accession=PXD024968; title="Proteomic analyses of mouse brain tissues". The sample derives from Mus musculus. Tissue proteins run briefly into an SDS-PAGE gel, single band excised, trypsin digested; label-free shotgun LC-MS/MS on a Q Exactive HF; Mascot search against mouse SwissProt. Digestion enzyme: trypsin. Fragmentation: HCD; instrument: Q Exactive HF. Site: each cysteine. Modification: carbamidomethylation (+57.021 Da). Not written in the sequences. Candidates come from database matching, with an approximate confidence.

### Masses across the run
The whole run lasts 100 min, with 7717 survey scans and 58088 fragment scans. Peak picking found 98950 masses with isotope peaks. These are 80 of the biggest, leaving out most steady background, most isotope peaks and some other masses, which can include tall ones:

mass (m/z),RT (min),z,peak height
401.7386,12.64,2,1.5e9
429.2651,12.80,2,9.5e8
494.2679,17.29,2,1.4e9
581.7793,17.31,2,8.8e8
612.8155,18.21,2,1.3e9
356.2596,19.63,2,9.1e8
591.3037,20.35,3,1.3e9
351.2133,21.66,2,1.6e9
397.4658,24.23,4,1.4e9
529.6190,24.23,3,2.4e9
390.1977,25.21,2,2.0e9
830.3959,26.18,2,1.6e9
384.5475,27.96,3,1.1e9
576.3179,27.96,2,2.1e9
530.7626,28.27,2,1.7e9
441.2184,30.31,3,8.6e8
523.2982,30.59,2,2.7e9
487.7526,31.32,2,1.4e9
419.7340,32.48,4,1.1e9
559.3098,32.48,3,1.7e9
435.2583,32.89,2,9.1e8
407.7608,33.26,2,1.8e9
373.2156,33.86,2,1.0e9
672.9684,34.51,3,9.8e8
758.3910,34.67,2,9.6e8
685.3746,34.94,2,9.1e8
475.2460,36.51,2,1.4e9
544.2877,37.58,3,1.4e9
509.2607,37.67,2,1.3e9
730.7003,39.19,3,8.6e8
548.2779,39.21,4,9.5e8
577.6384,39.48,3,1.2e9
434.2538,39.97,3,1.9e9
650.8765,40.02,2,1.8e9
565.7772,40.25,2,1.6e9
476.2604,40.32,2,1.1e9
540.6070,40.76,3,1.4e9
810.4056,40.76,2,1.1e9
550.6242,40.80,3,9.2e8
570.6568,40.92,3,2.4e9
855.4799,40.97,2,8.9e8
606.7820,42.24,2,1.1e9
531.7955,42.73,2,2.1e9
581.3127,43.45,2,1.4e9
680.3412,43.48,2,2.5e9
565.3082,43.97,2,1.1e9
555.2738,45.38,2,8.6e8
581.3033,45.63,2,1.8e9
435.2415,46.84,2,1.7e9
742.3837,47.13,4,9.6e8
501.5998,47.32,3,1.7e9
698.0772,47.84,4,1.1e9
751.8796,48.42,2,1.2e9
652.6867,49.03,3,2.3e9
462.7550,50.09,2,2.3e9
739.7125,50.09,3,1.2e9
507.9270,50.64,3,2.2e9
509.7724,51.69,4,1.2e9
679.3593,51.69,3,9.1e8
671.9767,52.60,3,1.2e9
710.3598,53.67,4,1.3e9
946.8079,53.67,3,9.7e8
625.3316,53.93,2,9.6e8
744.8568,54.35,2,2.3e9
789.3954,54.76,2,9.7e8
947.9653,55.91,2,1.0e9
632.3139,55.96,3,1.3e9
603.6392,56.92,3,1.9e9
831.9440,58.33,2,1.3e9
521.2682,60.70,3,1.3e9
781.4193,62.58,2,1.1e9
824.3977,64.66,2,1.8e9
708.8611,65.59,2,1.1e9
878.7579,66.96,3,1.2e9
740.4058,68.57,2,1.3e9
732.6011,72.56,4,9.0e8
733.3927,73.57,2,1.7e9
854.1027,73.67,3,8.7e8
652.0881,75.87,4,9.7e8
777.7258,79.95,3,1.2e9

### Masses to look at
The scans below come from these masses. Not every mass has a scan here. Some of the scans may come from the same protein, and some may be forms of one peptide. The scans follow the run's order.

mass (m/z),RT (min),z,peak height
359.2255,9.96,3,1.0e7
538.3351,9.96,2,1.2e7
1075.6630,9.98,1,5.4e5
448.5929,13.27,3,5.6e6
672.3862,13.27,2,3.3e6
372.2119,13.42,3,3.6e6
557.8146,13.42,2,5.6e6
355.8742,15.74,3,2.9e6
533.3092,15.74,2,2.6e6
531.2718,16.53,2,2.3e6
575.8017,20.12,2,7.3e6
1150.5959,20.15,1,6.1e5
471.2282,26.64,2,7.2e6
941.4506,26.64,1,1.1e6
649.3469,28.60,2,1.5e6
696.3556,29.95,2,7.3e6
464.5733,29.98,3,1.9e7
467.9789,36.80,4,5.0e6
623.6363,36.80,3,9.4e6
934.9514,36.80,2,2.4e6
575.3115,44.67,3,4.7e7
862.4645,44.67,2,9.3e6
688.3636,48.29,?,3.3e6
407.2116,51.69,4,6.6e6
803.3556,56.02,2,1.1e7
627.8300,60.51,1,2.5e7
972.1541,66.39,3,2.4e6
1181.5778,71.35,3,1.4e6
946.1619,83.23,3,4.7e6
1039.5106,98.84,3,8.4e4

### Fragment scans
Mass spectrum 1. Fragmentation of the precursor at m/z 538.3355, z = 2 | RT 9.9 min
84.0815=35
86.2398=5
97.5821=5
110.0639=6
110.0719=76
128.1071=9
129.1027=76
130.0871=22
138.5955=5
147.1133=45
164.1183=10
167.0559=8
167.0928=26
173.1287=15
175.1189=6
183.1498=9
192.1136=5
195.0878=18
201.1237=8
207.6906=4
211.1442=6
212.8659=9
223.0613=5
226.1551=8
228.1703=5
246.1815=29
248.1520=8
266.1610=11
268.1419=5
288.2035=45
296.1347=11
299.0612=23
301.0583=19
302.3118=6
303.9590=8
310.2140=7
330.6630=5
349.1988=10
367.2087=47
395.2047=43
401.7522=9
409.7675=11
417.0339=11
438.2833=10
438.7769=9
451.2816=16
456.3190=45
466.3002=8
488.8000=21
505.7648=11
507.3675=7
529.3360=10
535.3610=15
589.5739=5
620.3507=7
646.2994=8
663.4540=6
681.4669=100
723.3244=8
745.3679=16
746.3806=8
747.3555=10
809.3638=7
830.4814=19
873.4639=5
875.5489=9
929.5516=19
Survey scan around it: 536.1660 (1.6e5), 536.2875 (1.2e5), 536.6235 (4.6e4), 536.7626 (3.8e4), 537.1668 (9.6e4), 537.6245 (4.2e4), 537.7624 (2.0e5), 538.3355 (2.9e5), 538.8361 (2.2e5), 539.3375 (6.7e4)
Peak assignments: {"147.1133": "y1+", "246.1815": "y2+", "456.3190": "y4+", "681.4669": "y6+", "409.7675": "y7++", "875.5489": "y8+", "488.8000": "y9++", "201.1237": "b2+", "395.2047": "b4+", "620.3507": "b6+", "830.4814": "b8+", "929.5516": "b9+", "129.1027": "y1-H2O+", "130.0871": "y1-NH3+", "228.1703": "y2-H2O+", "173.1287": "a2+", "367.2087": "a4+", "529.3360": "prec-H2O++", "167.0928": "int. GH-CO", "183.1498": "int. PI-CO", "195.0878": "int. GH", "211.1442": "int. PI", "226.1551": "int. PK", "296.1347": "int. TGH", "310.2140": "int. PIV", "535.3610": "int. PKPIV", "84.0815": "immonium K-NH3", "110.0719": "immonium H"}
Match: VTGHPKPIVK - 0.99

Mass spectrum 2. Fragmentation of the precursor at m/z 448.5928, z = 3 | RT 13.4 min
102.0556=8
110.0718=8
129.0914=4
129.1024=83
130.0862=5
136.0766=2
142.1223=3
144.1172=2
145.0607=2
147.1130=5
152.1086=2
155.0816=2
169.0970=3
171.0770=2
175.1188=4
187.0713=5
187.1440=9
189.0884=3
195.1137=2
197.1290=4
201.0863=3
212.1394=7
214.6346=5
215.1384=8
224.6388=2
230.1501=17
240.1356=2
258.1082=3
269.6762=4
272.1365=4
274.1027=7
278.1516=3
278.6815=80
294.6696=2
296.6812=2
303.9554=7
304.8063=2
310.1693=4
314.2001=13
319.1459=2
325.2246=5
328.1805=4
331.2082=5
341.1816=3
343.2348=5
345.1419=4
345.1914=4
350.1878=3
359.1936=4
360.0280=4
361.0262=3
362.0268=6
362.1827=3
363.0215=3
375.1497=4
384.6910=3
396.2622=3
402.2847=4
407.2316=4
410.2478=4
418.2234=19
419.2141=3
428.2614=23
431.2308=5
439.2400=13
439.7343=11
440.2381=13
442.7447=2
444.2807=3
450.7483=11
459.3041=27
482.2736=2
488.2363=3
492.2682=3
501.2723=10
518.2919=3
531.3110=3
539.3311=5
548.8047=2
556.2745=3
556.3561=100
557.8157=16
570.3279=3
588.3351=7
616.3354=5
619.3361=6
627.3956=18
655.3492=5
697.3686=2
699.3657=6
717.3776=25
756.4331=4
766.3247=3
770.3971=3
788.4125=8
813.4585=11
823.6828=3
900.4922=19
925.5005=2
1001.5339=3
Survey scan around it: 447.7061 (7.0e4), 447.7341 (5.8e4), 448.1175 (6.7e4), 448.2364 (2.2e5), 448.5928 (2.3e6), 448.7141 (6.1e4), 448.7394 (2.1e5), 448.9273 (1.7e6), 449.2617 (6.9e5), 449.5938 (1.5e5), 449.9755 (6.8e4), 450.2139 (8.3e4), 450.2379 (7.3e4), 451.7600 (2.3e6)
Peak assignments: {"147.1130": "y1+", "152.1086": "y2++", "402.2847": "y3+", "459.3041": "y4+", "556.3561": "y5+", "278.6815": "y5++", "627.3956": "y6+", "314.2001": "y6++", "756.4331": "y7+", "813.4585": "y8+", "407.2316": "y8++", "900.4922": "y9+", "450.7483": "y9++", "1001.5339": "y10+", "501.2723": "y10++", "557.8157": "y11++", "230.1501": "b2+", "343.2348": "b3+", "444.2807": "b4+", "531.3110": "b5+", "588.3351": "b6+", "294.6696": "b6++", "717.3776": "b7+", "359.1936": "b7++", "788.4125": "b8+", "129.1024": "y1-H2O+", "130.0862": "y1-NH3+", "539.3311": "y5-NH3+", "492.2682": "y10-H2O++", "548.8047": "y11-H2O++", "212.1394": "b2-H2O+", "325.2246": "b3-H2O+", "570.3279": "b6-H2O+", "699.3657": "b7-H2O+", "350.1878": "b7-H2O++", "770.3971": "b8-H2O+", "145.0607": "int. SG", "155.0816": "int. PG", "169.0970": "int. AP", "171.0770": "int. TS-H2O", "187.0713": "int. GE", "187.1440": "int. LT-CO", "189.0884": "int. TS", "197.1290": "int. LT-H2O", "201.0863": "int. EA", "215.1384": "int. LT", "258.1082": "int. GEA", "274.1027": "int. SGE", "345.1419": "int. SGEA", "375.1497": "int. TSGE", "410.2478": "int. PGVR", "102.0556": "immonium E"}
Match: TKLTSGEAPGVRK - 0.99

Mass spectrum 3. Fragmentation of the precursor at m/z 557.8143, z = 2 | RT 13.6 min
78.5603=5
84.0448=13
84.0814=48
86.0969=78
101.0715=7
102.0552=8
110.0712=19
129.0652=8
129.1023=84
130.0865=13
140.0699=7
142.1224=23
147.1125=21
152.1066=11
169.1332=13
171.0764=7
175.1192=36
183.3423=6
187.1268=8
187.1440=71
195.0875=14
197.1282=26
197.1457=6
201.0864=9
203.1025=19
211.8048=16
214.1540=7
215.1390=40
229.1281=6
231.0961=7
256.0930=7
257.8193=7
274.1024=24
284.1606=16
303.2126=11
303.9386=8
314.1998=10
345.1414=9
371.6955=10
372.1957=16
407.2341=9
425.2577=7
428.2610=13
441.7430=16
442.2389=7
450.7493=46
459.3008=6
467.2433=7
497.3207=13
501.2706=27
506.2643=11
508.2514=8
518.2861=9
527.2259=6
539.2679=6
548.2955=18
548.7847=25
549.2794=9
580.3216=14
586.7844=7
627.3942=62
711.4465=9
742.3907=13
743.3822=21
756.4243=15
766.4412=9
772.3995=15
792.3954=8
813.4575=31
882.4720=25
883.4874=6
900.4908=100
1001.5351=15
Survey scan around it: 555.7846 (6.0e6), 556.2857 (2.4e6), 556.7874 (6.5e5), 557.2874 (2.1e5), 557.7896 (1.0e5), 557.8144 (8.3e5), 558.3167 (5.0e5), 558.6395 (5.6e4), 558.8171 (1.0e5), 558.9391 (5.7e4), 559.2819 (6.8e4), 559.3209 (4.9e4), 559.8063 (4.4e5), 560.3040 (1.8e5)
Compared with scan 2, this peptide measures about 229.14 Da lighter. Recurring here: that scan's y6++, y7+, y8+, y8++, y9+, y9++, y10+ and y10++. Shifted by that mass: scan 2's b4+ to 215.1390 (b2+ here).
Peak assignments: {"147.1125": "y1+", "303.2126": "y2+", "459.3008": "y4+", "627.3942": "y6+", "314.1998": "y6++", "756.4243": "y7+", "813.4575": "y8+", "407.2341": "y8++", "900.4908": "y9+", "450.7493": "y9++", "1001.5351": "y10+", "501.2706": "y10++", "215.1390": "b2+", "129.1023": "y1-H2O+", "130.0865": "y1-NH3+", "882.4720": "y9-H2O+", "441.7430": "y9-H2O++", "442.2389": "y9-NH3++", "197.1282": "b2-H2O+", "284.1606": "b3-H2O+", "187.1440": "a2+", "201.0864": "int. EA", "256.0930": "int. SGE-H2O", "274.1024": "int. SGE", "345.1414": "int. SGEA", "84.0448": "immonium E-H2O", "84.0814": "immonium K-NH3", "86.0969": "immonium L/I", "102.0552": "immonium E"}
Match: LTSGEAPGVRK - 0.99

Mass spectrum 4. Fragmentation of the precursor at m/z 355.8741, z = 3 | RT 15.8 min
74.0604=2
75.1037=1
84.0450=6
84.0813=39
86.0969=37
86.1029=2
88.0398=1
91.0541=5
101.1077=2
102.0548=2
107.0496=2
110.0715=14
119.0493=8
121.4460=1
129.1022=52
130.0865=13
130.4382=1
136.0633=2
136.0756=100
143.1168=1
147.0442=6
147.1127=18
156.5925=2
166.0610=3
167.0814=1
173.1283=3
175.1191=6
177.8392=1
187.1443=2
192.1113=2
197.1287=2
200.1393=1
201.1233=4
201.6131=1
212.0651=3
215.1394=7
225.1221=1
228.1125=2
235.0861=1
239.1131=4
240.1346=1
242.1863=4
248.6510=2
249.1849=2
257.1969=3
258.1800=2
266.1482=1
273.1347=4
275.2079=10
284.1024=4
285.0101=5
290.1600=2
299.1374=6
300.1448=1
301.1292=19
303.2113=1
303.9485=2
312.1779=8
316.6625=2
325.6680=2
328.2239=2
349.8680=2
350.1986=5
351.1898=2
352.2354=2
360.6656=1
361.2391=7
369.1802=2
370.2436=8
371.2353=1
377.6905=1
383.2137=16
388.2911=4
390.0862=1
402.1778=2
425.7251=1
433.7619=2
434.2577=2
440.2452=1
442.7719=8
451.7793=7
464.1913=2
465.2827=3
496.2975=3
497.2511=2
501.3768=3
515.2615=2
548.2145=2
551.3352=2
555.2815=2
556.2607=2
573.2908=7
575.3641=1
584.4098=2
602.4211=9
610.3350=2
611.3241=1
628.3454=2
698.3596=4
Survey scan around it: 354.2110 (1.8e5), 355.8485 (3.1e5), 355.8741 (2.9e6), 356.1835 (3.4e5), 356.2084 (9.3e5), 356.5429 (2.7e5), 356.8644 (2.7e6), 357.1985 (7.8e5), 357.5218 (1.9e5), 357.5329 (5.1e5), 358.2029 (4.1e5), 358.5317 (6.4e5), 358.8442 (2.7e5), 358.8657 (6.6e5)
Peak assignments: {"147.1127": "y1+", "74.0604": "y1++", "275.2079": "y2+", "388.2911": "y3+", "501.3768": "y4+", "602.4211": "y5+", "370.2436": "y6++", "451.7793": "y7++", "464.1913": "b3+", "129.1022": "y1-H2O+", "130.0865": "y1-NH3+", "257.1969": "y2-H2O+", "258.1800": "y2-NH3+", "584.4098": "y5-H2O+", "361.2391": "y6-H2O++", "442.7719": "y7-H2O++", "299.1374": "a2+", "349.8680": "prec-H2O+++", "350.1986": "prec-NH3+++", "187.1443": "int. TL-CO", "197.1287": "int. TL-H2O", "215.1394": "int. TL", "239.1131": "int. HT", "242.1863": "int. IK", "273.1347": "int. YH-CO", "301.1292": "int. YH", "328.2239": "int. TLI", "402.1778": "int. YHT", "465.2827": "int. HTLI", "515.2615": "int. YHTL", "84.0813": "immonium K-NH3", "86.0969": "immonium L/I", "101.1077": "immonium K", "110.0715": "immonium H", "136.0756": "immonium Y"}
Match: YYHTLIKK - 0.99
Likely also present: KELSDIAHR/3 at m/z 356.86, with y1+ 175.1191, y2+ 312.1779, y3+ 383.2137, y4+ 496.2975, b5+ 573.2908, y5+ 611.3241, y6+ 698.3596

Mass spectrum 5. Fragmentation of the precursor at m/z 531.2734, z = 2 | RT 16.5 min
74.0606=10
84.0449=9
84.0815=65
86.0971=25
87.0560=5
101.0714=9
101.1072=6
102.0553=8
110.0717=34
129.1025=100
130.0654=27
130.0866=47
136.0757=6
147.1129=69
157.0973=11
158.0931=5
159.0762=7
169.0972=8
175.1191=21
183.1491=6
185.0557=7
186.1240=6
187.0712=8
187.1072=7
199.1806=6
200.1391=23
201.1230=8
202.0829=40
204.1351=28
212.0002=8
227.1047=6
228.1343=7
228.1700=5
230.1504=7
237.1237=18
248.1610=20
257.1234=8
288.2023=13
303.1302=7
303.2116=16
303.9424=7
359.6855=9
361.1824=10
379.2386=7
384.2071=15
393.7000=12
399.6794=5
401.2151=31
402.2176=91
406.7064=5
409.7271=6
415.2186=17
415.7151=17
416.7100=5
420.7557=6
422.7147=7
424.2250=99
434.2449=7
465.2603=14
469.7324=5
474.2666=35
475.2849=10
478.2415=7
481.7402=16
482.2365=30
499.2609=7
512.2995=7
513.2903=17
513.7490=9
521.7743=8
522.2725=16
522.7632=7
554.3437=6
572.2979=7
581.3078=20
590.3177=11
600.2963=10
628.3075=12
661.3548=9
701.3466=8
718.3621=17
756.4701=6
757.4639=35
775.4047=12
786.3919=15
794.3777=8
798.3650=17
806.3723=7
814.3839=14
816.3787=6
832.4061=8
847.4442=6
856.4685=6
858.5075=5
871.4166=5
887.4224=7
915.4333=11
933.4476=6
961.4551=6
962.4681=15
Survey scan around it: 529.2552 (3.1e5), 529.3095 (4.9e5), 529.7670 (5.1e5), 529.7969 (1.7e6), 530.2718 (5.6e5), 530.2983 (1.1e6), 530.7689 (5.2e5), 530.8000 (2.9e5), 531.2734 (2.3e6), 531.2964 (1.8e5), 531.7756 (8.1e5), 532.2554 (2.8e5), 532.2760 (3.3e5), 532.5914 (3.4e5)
Peak assignments: {"147.1129": "y1+", "248.1610": "y2+", "434.2449": "y3+", "847.4442": "y6+", "424.2250": "y6++", "962.4681": "y7+", "481.7402": "y7++", "499.2609": "b4+", "628.3075": "b5+", "814.3839": "b6+", "915.4333": "b7+", "129.1025": "y1-H2O+", "130.0866": "y1-NH3+", "230.1504": "y2-H2O+", "415.2186": "y6-H2O++", "415.7151": "y6-NH3++", "482.2365": "b4-NH3+", "187.1072": "a2+", "786.3919": "a6+", "522.2725": "prec-H2O++", "522.7632": "prec-NH3++", "74.0606": "immonium T", "84.0449": "immonium E-H2O", "84.0815": "immonium K-NH3", "101.0714": "immonium Q", "101.1072": "immonium K", "102.0553": "immonium E"}
Match: VDQREWTK - 0.99

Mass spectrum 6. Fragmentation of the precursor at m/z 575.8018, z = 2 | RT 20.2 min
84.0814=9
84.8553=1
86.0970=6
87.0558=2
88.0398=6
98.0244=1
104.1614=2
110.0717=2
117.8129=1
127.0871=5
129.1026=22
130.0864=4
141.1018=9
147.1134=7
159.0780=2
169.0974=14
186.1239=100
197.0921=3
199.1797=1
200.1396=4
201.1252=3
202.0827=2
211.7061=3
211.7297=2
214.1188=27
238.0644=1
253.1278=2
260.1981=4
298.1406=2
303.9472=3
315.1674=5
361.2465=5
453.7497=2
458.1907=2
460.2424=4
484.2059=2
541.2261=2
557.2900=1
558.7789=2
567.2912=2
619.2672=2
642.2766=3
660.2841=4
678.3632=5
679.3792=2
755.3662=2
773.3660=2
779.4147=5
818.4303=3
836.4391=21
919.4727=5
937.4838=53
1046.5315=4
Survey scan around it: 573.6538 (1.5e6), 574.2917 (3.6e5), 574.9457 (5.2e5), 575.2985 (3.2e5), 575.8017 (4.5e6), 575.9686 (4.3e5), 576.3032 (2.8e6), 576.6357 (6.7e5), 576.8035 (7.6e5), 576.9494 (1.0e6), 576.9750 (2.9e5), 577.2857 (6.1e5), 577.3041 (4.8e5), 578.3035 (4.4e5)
Peak assignments: {"147.1134": "y1+", "260.1981": "y2+", "361.2465": "y3+", "678.3632": "y6+", "779.4147": "y7+", "836.4391": "y8+", "937.4838": "y9+", "214.1188": "b2+", "315.1674": "b3+", "129.1026": "y1-H2O+", "130.0864": "y1-NH3+", "818.4303": "y8-H2O+", "919.4727": "y9-H2O+", "460.2424": "y9-H2O++", "197.0921": "b2-NH3+", "298.1406": "b3-NH3+", "87.0558": "a1+", "186.1239": "a2+", "567.2912": "prec-NH3++", "159.0780": "int. TG", "201.1252": "int. VT", "84.0814": "immonium K-NH3", "86.0970": "immonium L/I"}
Match: NVTGTTSETIK - 0.99

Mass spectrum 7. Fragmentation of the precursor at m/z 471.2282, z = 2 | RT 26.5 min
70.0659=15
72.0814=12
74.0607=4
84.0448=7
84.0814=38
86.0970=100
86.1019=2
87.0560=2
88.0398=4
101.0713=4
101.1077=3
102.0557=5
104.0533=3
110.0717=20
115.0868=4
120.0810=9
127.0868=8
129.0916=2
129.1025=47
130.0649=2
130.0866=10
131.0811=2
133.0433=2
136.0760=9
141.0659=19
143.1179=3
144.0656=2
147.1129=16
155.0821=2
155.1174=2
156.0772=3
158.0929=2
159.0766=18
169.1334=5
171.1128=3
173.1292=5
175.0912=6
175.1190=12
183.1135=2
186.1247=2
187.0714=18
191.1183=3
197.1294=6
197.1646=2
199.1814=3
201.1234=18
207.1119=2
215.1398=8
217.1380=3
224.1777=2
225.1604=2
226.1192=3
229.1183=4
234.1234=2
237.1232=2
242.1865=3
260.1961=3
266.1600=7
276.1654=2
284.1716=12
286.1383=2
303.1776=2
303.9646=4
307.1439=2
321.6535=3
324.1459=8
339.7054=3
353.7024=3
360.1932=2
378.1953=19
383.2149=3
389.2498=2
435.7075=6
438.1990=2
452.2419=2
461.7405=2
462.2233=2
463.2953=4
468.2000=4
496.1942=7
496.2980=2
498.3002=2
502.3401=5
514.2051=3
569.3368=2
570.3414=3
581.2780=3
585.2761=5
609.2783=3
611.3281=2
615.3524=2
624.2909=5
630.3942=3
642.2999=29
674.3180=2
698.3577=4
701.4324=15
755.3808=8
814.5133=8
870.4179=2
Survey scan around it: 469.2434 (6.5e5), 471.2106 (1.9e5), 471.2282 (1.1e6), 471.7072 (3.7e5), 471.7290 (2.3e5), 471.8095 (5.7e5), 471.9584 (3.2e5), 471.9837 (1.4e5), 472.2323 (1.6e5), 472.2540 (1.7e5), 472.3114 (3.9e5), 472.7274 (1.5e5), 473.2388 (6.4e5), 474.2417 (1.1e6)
Peak assignments: {"147.1129": "y1+", "284.1716": "y2+", "585.2761": "y4+", "642.2999": "y5+", "321.6535": "y5++", "755.3808": "y6+", "378.1953": "y6++", "870.4179": "y7+", "435.7075": "y7++", "187.0714": "b2+", "129.1025": "y1-H2O+", "130.0866": "y1-NH3+", "266.1600": "y2-H2O+", "452.2419": "y3-H2O+", "624.2909": "y5-H2O+", "159.0766": "a2+", "462.2233": "prec-H2O++", "286.1383": "int. DLG", "496.1942": "int. GDWH", "84.0814": "immonium K-NH3", "86.0970": "immonium L/I", "88.0398": "immonium D", "101.1077": "immonium K", "110.0717": "immonium H"}
Match: ADLGDWHK - 0.99

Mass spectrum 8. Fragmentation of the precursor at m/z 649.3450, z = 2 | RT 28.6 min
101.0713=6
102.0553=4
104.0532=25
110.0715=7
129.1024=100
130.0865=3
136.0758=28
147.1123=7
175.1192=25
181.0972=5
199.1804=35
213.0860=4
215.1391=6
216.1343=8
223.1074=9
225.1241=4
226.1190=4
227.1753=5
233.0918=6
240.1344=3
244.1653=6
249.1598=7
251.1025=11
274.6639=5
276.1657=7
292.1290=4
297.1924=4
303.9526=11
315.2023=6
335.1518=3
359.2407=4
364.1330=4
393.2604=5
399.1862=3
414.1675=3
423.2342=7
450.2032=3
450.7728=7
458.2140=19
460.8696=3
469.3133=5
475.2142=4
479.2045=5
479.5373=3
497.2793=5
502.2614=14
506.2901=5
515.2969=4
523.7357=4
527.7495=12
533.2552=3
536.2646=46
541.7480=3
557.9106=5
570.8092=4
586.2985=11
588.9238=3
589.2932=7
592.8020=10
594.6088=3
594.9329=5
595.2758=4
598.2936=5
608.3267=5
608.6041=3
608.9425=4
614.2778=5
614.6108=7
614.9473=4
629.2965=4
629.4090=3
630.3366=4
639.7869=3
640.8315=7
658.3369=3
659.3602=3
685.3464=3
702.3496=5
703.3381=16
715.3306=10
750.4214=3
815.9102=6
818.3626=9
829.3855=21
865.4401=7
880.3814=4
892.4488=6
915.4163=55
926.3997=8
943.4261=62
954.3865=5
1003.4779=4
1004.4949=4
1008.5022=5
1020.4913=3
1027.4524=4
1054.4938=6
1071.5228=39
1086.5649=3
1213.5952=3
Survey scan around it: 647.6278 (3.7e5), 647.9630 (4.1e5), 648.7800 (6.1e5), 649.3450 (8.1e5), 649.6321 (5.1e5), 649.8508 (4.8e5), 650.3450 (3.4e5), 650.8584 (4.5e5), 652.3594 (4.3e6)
Peak assignments: {"175.1192": "y1+", "423.2342": "y3+", "586.2985": "y4+", "829.3855": "y6+", "943.4261": "y7+", "1071.5228": "y8+", "536.2646": "y8++", "592.8020": "y9++", "227.1753": "b2+", "469.3133": "b4+", "926.3997": "y7-NH3+", "1054.4938": "y8-NH3+", "527.7495": "y8-NH3++", "199.1804": "a2+", "640.8315": "prec-NH3++", "102.0553": "immonium E", "136.0758": "immonium Y"}
Match: LIKNNEYTFR - 0.90

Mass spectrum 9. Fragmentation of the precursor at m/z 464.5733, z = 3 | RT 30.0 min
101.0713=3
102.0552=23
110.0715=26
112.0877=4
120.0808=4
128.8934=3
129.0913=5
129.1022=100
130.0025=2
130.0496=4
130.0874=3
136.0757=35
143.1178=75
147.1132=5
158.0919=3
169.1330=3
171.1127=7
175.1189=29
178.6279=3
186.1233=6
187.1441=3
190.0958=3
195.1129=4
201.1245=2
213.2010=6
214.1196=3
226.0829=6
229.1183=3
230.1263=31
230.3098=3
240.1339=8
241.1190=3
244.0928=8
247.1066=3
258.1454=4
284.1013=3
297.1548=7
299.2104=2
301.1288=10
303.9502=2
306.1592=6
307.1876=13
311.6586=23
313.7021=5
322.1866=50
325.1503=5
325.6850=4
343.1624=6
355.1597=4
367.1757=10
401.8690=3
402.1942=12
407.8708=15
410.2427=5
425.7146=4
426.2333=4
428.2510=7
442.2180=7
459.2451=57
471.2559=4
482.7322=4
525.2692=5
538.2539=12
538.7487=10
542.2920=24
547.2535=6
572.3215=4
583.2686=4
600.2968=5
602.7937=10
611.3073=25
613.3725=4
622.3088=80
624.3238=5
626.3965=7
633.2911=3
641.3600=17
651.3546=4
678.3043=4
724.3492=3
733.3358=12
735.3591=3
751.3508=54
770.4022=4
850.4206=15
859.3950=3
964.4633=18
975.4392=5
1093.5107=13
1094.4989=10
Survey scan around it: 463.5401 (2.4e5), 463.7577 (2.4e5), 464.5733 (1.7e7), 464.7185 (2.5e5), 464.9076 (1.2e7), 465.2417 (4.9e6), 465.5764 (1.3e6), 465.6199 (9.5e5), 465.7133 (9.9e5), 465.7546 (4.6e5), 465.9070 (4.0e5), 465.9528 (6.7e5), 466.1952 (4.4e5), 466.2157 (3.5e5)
Peak assignments: {"175.1189": "y1+", "322.1866": "y2+", "459.2451": "y3+", "230.1263": "y3++", "622.3088": "y4+", "311.6586": "y4++", "751.3508": "y5+", "850.4206": "y6+", "425.7146": "y6++", "964.4633": "y7+", "482.7322": "y7++", "1093.5107": "y8+", "547.2535": "y8++", "611.3073": "y9++", "407.8708": "y9+++", "171.1127": "b2+", "299.2104": "b3+", "428.2510": "b4+", "542.2920": "b5+", "641.3600": "b6+", "770.4022": "b7+", "158.0919": "y1-NH3+", "442.2180": "y3-NH3+", "733.3358": "y5-H2O+", "367.1757": "y5-H2O++", "538.2539": "y8-H2O++", "538.7487": "y8-NH3++", "602.7937": "y9-NH3++", "410.2427": "b4-H2O+", "525.2692": "b5-NH3+", "600.2968": "b10-H2O++", "143.1178": "a2+", "186.1233": "int. NV-CO", "201.1245": "int. VE-CO", "214.1196": "int. NV", "226.0829": "int. EN-H2O", "229.1183": "int. VE", "240.1339": "int. KE-H2O", "244.0928": "int. EN", "258.1454": "int. KE", "301.1288": "int. YH", "325.1503": "int. ENV-H2O", "343.1624": "int. ENV", "471.2559": "int. KENV", "102.0552": "immonium E", "110.0715": "immonium H", "112.0877": "immonium R-NH3", "120.0808": "immonium F", "136.0757": "immonium Y"}
Match: GLKENVEYHFR - 0.99

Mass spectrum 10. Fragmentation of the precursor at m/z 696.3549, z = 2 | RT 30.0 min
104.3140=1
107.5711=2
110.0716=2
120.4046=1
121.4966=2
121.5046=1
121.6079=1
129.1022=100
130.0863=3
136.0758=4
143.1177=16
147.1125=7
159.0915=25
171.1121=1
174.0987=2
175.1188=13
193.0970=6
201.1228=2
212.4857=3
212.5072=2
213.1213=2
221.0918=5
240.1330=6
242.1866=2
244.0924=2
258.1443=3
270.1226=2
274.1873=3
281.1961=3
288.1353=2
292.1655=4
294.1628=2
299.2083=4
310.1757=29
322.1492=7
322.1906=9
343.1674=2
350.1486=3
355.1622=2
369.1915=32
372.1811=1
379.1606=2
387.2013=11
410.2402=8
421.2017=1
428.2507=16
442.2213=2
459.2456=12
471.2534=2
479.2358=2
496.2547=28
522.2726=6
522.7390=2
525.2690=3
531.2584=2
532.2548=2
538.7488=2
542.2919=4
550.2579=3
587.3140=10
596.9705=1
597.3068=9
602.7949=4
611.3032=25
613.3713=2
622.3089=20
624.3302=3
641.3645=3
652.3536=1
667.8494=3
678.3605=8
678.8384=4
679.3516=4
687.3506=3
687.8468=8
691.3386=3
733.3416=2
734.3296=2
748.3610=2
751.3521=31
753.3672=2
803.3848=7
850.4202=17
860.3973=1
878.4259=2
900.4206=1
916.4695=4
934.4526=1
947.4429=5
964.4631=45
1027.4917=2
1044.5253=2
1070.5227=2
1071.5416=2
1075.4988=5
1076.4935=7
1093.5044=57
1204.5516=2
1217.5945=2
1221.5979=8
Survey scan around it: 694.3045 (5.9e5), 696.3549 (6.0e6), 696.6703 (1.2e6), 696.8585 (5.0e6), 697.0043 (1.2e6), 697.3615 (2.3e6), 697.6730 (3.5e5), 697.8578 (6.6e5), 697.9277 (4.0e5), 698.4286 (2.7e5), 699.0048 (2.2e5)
Same neutral mass as scan 9, at another charge and at about the same time. The peaks in common include that scan's y2+, y3+, y4+, y5+, y6+, y7+, y8+ and y9++.
Peak assignments: {"175.1188": "y1+", "322.1906": "y2+", "459.2456": "y3+", "622.3089": "y4+", "751.3521": "y5+", "850.4202": "y6+", "964.4631": "y7+", "1093.5044": "y8+", "1221.5979": "y9+", "611.3032": "y9++", "667.8494": "y10++", "171.1121": "b2+", "299.2083": "b3+", "428.2507": "b4+", "542.2919": "b5+", "641.3645": "b6+", "1070.5227": "b9+", "1217.5945": "b10+", "442.2213": "y3-NH3+", "733.3416": "y5-H2O+", "734.3296": "y5-NH3+", "947.4429": "y7-NH3+", "1075.4988": "y8-H2O+", "602.7949": "y9-NH3++", "281.1961": "b3-H2O+", "410.2402": "b4-H2O+", "525.2690": "b5-NH3+", "624.3302": "b6-NH3+", "143.1177": "a2+", "687.3506": "prec-H2O++", "687.8468": "prec-NH3++", "240.1330": "int. KE-H2O", "242.1866": "int. LK", "244.0924": "int. EN", "258.1443": "int. KE", "471.2534": "int. KENV", "110.0716": "immonium H", "136.0758": "immonium Y", "1076.4935": "y8-H2O+ iso1"}
Match: GLKENVEYHFR - 0.99

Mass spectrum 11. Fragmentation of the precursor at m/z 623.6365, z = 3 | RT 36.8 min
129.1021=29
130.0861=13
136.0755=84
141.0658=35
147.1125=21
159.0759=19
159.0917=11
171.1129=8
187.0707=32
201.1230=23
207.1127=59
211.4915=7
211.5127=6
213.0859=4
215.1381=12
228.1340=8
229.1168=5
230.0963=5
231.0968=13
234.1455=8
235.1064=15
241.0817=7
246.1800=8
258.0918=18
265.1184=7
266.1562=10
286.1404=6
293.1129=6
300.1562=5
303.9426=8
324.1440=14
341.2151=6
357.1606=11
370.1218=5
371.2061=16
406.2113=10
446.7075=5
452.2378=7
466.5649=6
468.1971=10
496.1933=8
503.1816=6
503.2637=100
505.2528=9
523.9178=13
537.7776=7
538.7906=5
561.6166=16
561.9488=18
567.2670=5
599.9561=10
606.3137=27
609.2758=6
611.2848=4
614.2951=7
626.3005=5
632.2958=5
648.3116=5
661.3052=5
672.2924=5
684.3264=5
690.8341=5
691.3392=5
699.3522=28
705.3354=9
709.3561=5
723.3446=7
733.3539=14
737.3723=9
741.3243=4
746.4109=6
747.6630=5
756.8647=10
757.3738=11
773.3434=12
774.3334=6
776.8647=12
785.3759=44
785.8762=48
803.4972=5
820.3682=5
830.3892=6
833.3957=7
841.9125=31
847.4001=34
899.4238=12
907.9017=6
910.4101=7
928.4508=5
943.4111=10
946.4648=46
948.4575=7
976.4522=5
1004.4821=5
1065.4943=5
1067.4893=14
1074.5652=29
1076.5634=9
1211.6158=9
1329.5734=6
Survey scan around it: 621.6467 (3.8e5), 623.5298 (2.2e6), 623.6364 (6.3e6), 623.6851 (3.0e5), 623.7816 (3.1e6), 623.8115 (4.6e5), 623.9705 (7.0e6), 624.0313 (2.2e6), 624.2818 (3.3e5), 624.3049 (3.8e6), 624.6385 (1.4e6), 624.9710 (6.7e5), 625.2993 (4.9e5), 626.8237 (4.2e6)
Relative to scan 7, this peptide measures about 927.45 Da heavier. The peaks in common include scan 7's b2+ and y1+. Moved by the same mass, divided by the ion's charge: that scan's y2+ to 1211.6158 (y10+ here), y5++ to 785.3759 (y13++ here), y6++ to 841.9125 (y14++ here), y7++ to 899.4238 (y15++ here).
Peak assignments: {"147.1125": "y1+", "246.1800": "y2+", "406.2113": "y3+", "503.2637": "y4+", "733.3539": "y6+", "847.4001": "y7+", "946.4648": "y8+", "1074.5652": "y9+", "537.7776": "y9++", "1211.6158": "y10+", "606.3137": "y10++", "699.3522": "y11++", "756.8647": "y12++", "785.3759": "y13++", "523.9178": "y13+++", "841.9125": "y14++", "561.6166": "y14+++", "899.4238": "y15++", "599.9561": "y15+++", "187.0707": "b2+", "300.1562": "b3+", "129.1021": "y1-H2O+", "130.0861": "y1-NH3+", "614.2951": "y5-H2O+", "928.4508": "y8-H2O+", "690.8341": "y11-NH3++", "776.8647": "y13-NH3++", "833.3957": "y14-NH3++", "723.3446": "b13-H2O++", "159.0759": "a2+", "171.1129": "int. LG", "201.1230": "int. DL-CO", "213.0859": "int. TE-H2O", "229.1168": "int. DL", "230.0963": "int. PC-CO", "231.0968": "int. TE", "258.0918": "int. PC", "286.1404": "int. DLG", "324.1440": "int. WH", "357.1606": "int. PCV", "452.2378": "int. WHK", "496.1933": "int. GDWH", "567.2670": "int. DWHK", "159.0917": "immonium W", "561.9488": "y14+++ iso1", "691.3392": "y11-NH3++ iso1", "785.8762": "y13++ iso1"}
Match: ADLGDWHKVNTEPCVK - 0.99

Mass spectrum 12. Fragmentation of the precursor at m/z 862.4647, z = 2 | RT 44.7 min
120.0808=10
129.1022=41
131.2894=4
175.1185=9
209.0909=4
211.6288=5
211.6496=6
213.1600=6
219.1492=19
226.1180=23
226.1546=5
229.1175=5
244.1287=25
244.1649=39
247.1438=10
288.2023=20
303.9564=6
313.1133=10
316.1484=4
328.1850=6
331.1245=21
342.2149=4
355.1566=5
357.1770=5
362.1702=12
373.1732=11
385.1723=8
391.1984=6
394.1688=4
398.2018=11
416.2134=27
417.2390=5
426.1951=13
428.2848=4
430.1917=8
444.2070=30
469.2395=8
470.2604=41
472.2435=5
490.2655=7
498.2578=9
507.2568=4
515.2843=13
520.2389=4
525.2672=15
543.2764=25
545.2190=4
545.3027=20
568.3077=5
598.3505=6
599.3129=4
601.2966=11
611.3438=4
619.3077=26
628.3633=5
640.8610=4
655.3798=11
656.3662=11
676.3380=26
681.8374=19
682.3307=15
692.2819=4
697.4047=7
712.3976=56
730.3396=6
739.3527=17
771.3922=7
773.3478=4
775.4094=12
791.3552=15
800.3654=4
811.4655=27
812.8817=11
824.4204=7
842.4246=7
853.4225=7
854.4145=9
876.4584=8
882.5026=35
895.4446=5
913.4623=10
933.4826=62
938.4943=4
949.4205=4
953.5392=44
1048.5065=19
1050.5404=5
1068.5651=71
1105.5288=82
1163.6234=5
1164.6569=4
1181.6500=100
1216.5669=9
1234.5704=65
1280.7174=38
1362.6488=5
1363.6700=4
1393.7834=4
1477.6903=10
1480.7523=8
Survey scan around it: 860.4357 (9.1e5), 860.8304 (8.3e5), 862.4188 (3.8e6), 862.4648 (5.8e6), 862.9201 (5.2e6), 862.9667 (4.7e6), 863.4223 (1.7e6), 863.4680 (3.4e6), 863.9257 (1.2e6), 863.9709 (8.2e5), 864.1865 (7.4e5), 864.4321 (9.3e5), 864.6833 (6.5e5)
Peak assignments: {"244.1649": "y2+", "470.2604": "y4+", "598.3505": "y5+", "655.3798": "y6+", "712.3976": "y7+", "811.4655": "y8+", "882.5026": "y9+", "953.5392": "y10+", "1068.5651": "y11+", "1181.6500": "y12+", "1280.7174": "y13+", "640.8610": "y13++", "697.4047": "y14++", "331.1245": "b4+", "444.2070": "b5+", "543.2764": "b6+", "656.3662": "b7+", "771.3922": "b8+", "842.4246": "b9+", "913.4623": "b10+", "1480.7523": "b16+", "129.1022": "y1-H2O+", "226.1546": "y2-H2O+", "313.1133": "b4-H2O+", "426.1951": "b5-H2O+", "525.2672": "b6-H2O+", "824.4204": "b9-H2O+", "895.4446": "b10-H2O+", "416.2134": "a5+", "515.2843": "a6+", "628.3633": "a7+", "213.1600": "int. LV", "229.1175": "int. DL", "316.1484": "int. SDL", "328.1850": "int. DLV", "342.2149": "int. VGGK", "357.1770": "int. DAAV", "373.1732": "int. GSDL"}
Match: AGSDLVLDAAVGGKPEPK - 0.99

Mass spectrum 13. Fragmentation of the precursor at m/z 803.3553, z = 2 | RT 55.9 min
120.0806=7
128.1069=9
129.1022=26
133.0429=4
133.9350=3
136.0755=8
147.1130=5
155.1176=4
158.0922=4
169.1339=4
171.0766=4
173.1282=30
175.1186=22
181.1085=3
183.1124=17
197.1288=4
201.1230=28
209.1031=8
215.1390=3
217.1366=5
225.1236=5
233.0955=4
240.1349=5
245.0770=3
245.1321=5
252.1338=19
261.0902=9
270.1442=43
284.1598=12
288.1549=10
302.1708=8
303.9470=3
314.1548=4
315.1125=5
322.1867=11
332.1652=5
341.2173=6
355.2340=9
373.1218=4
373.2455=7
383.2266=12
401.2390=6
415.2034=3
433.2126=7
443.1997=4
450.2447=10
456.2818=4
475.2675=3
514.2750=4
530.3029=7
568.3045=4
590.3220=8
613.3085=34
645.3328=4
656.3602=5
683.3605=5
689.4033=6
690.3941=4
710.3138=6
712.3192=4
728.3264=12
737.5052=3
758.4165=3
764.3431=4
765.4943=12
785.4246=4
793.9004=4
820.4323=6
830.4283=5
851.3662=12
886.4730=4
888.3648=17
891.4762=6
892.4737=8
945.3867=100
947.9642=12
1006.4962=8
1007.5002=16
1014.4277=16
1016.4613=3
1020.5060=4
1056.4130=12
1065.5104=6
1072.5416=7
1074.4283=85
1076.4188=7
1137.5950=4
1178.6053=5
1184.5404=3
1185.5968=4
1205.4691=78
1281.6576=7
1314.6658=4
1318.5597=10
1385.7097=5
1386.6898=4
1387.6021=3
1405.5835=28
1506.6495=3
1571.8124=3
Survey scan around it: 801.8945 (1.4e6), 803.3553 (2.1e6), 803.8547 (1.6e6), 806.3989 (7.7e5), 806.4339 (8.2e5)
Peak assignments: {"175.1186": "y1+", "322.1867": "y2+", "450.2447": "y3+", "613.3085": "y4+", "888.3648": "y6+", "945.3867": "y7+", "1074.4283": "y8+", "1205.4691": "y9+", "1318.5597": "y10+", "1405.5835": "y11+", "201.1230": "b2+", "288.1549": "b3+", "401.2390": "b4+", "158.0922": "y1-NH3+", "1056.4130": "y8-H2O+", "183.1124": "b2-H2O+", "270.1442": "b3-H2O+", "383.2266": "b4-H2O+", "173.1282": "a2+", "373.2455": "a4+", "217.1366": "int. LM-CO", "233.0955": "int. ME-CO", "245.1321": "int. LM", "261.0902": "int. ME", "284.1598": "int. TSL-H2O", "302.1708": "int. TSL", "314.1548": "int. SLM-H2O", "332.1652": "int. SLM", "433.2126": "int. TSLM", "120.0806": "immonium F", "133.0429": "immonium C(cam)", "136.0755": "immonium Y"}
Match: VTSLMEGCDYQFR - 0.99

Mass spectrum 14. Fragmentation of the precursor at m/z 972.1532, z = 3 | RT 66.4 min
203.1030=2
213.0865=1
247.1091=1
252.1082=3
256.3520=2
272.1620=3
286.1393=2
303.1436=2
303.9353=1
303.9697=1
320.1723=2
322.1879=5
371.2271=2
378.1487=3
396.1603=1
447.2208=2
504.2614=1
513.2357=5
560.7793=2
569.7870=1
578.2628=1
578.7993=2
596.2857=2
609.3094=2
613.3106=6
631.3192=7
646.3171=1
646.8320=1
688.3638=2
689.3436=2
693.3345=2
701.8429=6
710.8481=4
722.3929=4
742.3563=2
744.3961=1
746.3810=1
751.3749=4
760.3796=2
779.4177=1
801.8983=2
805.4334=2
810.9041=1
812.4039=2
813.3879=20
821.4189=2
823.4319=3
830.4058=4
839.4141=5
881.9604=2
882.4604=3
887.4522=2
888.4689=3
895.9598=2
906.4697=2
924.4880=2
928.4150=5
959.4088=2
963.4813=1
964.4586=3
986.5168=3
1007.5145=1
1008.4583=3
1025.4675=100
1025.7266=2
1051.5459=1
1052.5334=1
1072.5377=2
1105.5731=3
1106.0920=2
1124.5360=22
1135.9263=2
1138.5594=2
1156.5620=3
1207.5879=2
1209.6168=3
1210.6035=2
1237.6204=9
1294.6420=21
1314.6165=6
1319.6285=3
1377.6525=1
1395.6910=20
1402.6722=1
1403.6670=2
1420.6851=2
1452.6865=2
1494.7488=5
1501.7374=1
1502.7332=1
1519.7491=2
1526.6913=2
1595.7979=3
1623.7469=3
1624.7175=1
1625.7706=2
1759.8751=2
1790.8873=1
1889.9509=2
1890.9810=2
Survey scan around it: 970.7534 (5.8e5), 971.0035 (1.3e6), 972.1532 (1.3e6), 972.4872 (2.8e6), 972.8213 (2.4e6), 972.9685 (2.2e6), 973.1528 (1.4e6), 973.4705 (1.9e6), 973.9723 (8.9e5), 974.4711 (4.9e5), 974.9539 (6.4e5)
Peak assignments: {"322.1879": "y2+", "613.3106": "y4+", "742.3563": "y5+", "813.3879": "y6+", "928.4150": "y7+", "1025.4675": "y8+", "513.2357": "y8++", "1124.5360": "y9+", "1237.6204": "y10+", "1294.6420": "y11+", "1395.6910": "y12+", "1494.7488": "y13+", "1595.7979": "y14+", "252.1082": "b2+", "609.3094": "b5+", "722.3929": "b6+", "823.4319": "b7+", "924.4880": "b8+", "1156.5620": "b10+", "578.7993": "b10++", "1319.6285": "b11+", "1420.6851": "b12+", "710.8481": "b12++", "1519.7491": "b13+", "760.3796": "b13++", "810.9041": "b14++", "839.4141": "b15++", "1790.8873": "b16+", "895.9598": "b16++", "1889.9509": "b17+", "1051.5459": "b19++", "596.2857": "y4-NH3+", "689.3436": "y12-H2O++", "805.4334": "b7-H2O+", "906.4697": "b8-H2O+", "1007.5145": "b9-H2O+", "504.2614": "b9-H2O++", "1138.5594": "b10-H2O+", "569.7870": "b10-H2O++", "1402.6722": "b12-H2O+", "1403.6670": "b12-NH3+", "701.8429": "b12-H2O++", "1501.7374": "b13-H2O+", "1502.7332": "b13-NH3+", "751.3749": "b13-H2O++", "801.8983": "b14-H2O++", "830.4058": "b15-H2O++", "887.4522": "b16-NH3++", "203.1030": "int. TT", "213.0865": "int. PD", "272.1620": "int. TGL", "371.2271": "int. VTGL", "378.1487": "int. TMY-H2O", "396.1603": "int. TMY"}
Match: HNKTQITTTMYTVTGLVPDAEYQFR - 0.99

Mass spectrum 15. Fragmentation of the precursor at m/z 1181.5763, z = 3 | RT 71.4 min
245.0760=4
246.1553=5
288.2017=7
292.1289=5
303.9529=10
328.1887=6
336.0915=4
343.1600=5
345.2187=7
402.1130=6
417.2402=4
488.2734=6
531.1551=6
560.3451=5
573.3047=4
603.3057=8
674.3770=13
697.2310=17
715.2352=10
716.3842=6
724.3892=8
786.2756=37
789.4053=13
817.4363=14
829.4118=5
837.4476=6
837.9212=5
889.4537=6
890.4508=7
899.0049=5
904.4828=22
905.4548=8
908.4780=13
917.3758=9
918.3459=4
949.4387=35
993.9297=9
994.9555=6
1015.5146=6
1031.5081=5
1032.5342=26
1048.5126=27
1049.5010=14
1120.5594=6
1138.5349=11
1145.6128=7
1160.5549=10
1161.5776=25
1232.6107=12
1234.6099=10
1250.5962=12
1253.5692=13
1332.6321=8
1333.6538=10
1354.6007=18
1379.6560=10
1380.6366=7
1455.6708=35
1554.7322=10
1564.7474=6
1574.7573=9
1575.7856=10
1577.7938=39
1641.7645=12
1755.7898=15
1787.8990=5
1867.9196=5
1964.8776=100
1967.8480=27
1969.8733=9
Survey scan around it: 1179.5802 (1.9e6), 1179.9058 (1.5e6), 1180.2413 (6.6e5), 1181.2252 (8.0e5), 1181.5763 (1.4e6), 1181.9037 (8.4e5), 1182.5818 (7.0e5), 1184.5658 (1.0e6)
Peak assignments: {"246.1553": "y2+", "345.2187": "y3+", "837.4476": "y7+", "908.4780": "y8+", "1138.5349": "y10+", "1253.5692": "y11+", "1354.6007": "y12+", "1455.6708": "y13+", "1554.7322": "y14+", "1641.7645": "y15+", "1755.7898": "y16+", "1575.7856": "y28++", "1332.6321": "b11+", "837.9212": "b14++", "1787.8990": "b15+", "829.4118": "b14-NH3++"}
Match: KYTFESDKGLYQLTINSVTTDDDAEYTVVAR - 0.90

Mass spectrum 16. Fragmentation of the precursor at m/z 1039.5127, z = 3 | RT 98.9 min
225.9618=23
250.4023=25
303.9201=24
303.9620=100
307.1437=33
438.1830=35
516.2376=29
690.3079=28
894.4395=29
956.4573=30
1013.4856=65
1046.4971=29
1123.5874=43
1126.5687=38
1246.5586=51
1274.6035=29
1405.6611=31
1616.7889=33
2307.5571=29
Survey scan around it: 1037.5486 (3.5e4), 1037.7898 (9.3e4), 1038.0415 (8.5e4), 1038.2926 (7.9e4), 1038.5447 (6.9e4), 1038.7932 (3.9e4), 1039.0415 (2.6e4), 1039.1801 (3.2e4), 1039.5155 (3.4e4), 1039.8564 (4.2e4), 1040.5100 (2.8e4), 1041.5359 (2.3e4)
Peak assignments: {"307.1437": "y2+", "438.1830": "y3+", "956.4573": "y7+", "1013.4856": "y8+", "1126.5687": "y9+", "1616.7889": "b15+", "1123.5874": "b10-H2O+"}
Match: TTVSLEWARPVFDGGMEIIGYIIEMCK at M+1 - 0.60; or something else - 0.40

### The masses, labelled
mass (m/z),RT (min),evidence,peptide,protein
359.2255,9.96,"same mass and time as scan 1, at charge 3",VTGHPKPIVK,Ttn
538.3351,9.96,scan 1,VTGHPKPIVK,Ttn
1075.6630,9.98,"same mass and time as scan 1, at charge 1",VTGHPKPIVK,Ttn
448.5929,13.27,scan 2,TKLTSGEAPGVRK,Ttn
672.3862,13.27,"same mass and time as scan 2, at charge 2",TKLTSGEAPGVRK,Ttn
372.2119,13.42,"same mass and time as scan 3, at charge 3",LTSGEAPGVRK,Ttn
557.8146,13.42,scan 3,LTSGEAPGVRK,Ttn
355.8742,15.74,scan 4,YYHTLIKK,Ttn
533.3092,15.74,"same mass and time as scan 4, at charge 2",YYHTLIKK,Ttn
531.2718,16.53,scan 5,VDQREWTK,Ttn
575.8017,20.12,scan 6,NVTGTTSETIK,Ttn
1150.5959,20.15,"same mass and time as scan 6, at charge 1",NVTGTTSETIK,Ttn
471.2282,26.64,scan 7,ADLGDWHK,Ttn
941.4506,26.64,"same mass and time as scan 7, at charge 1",ADLGDWHK,Ttn
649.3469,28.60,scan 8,LIKNNEYTFR,Ttn
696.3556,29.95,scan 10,GLKENVEYHFR,Ttn
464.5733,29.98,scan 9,GLKENVEYHFR,Ttn
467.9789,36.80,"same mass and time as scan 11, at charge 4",ADLGDWHKVNTEPCVK,Ttn
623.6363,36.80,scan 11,ADLGDWHKVNTEPCVK,Ttn
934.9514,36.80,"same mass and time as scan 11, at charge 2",ADLGDWHKVNTEPCVK,Ttn
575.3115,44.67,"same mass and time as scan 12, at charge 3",AGSDLVLDAAVGGKPEPK,Ttn
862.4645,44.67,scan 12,AGSDLVLDAAVGGKPEPK,Ttn
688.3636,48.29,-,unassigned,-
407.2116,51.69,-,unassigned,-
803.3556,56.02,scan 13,VTSLMEGCDYQFR,Ttn
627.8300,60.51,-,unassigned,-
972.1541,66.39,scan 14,HNKTQITTTMYTVTGLVPDAEYQFR,Ttn
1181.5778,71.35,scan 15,KYTFESDKGLYQLTINSVTTDDDAEYTVVAR,Ttn
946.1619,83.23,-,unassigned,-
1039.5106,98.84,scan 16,TTVSLEWARPVFDGGMEIIGYIIEMCK at M+1 (uncertain),"Ttn, if the peptide is right"

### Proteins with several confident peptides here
- Scans 1, 2, 3, 4, 5, 6, 7, 8, 9, 10, 11, 12, 13, 14 and 15: 14 peptides of Titin (Ttn, A2ASS6). These scans cover residues 30084-30099, 30850-30867, 30993-31002, 31091-31103, 31604-31614, 31863-31870, 32080-32090, 32168-32192, 32314-32326, 32740-32749, 33314-33321 and 33526-33556 of its 35213 residues. Scan 16 may belong here too.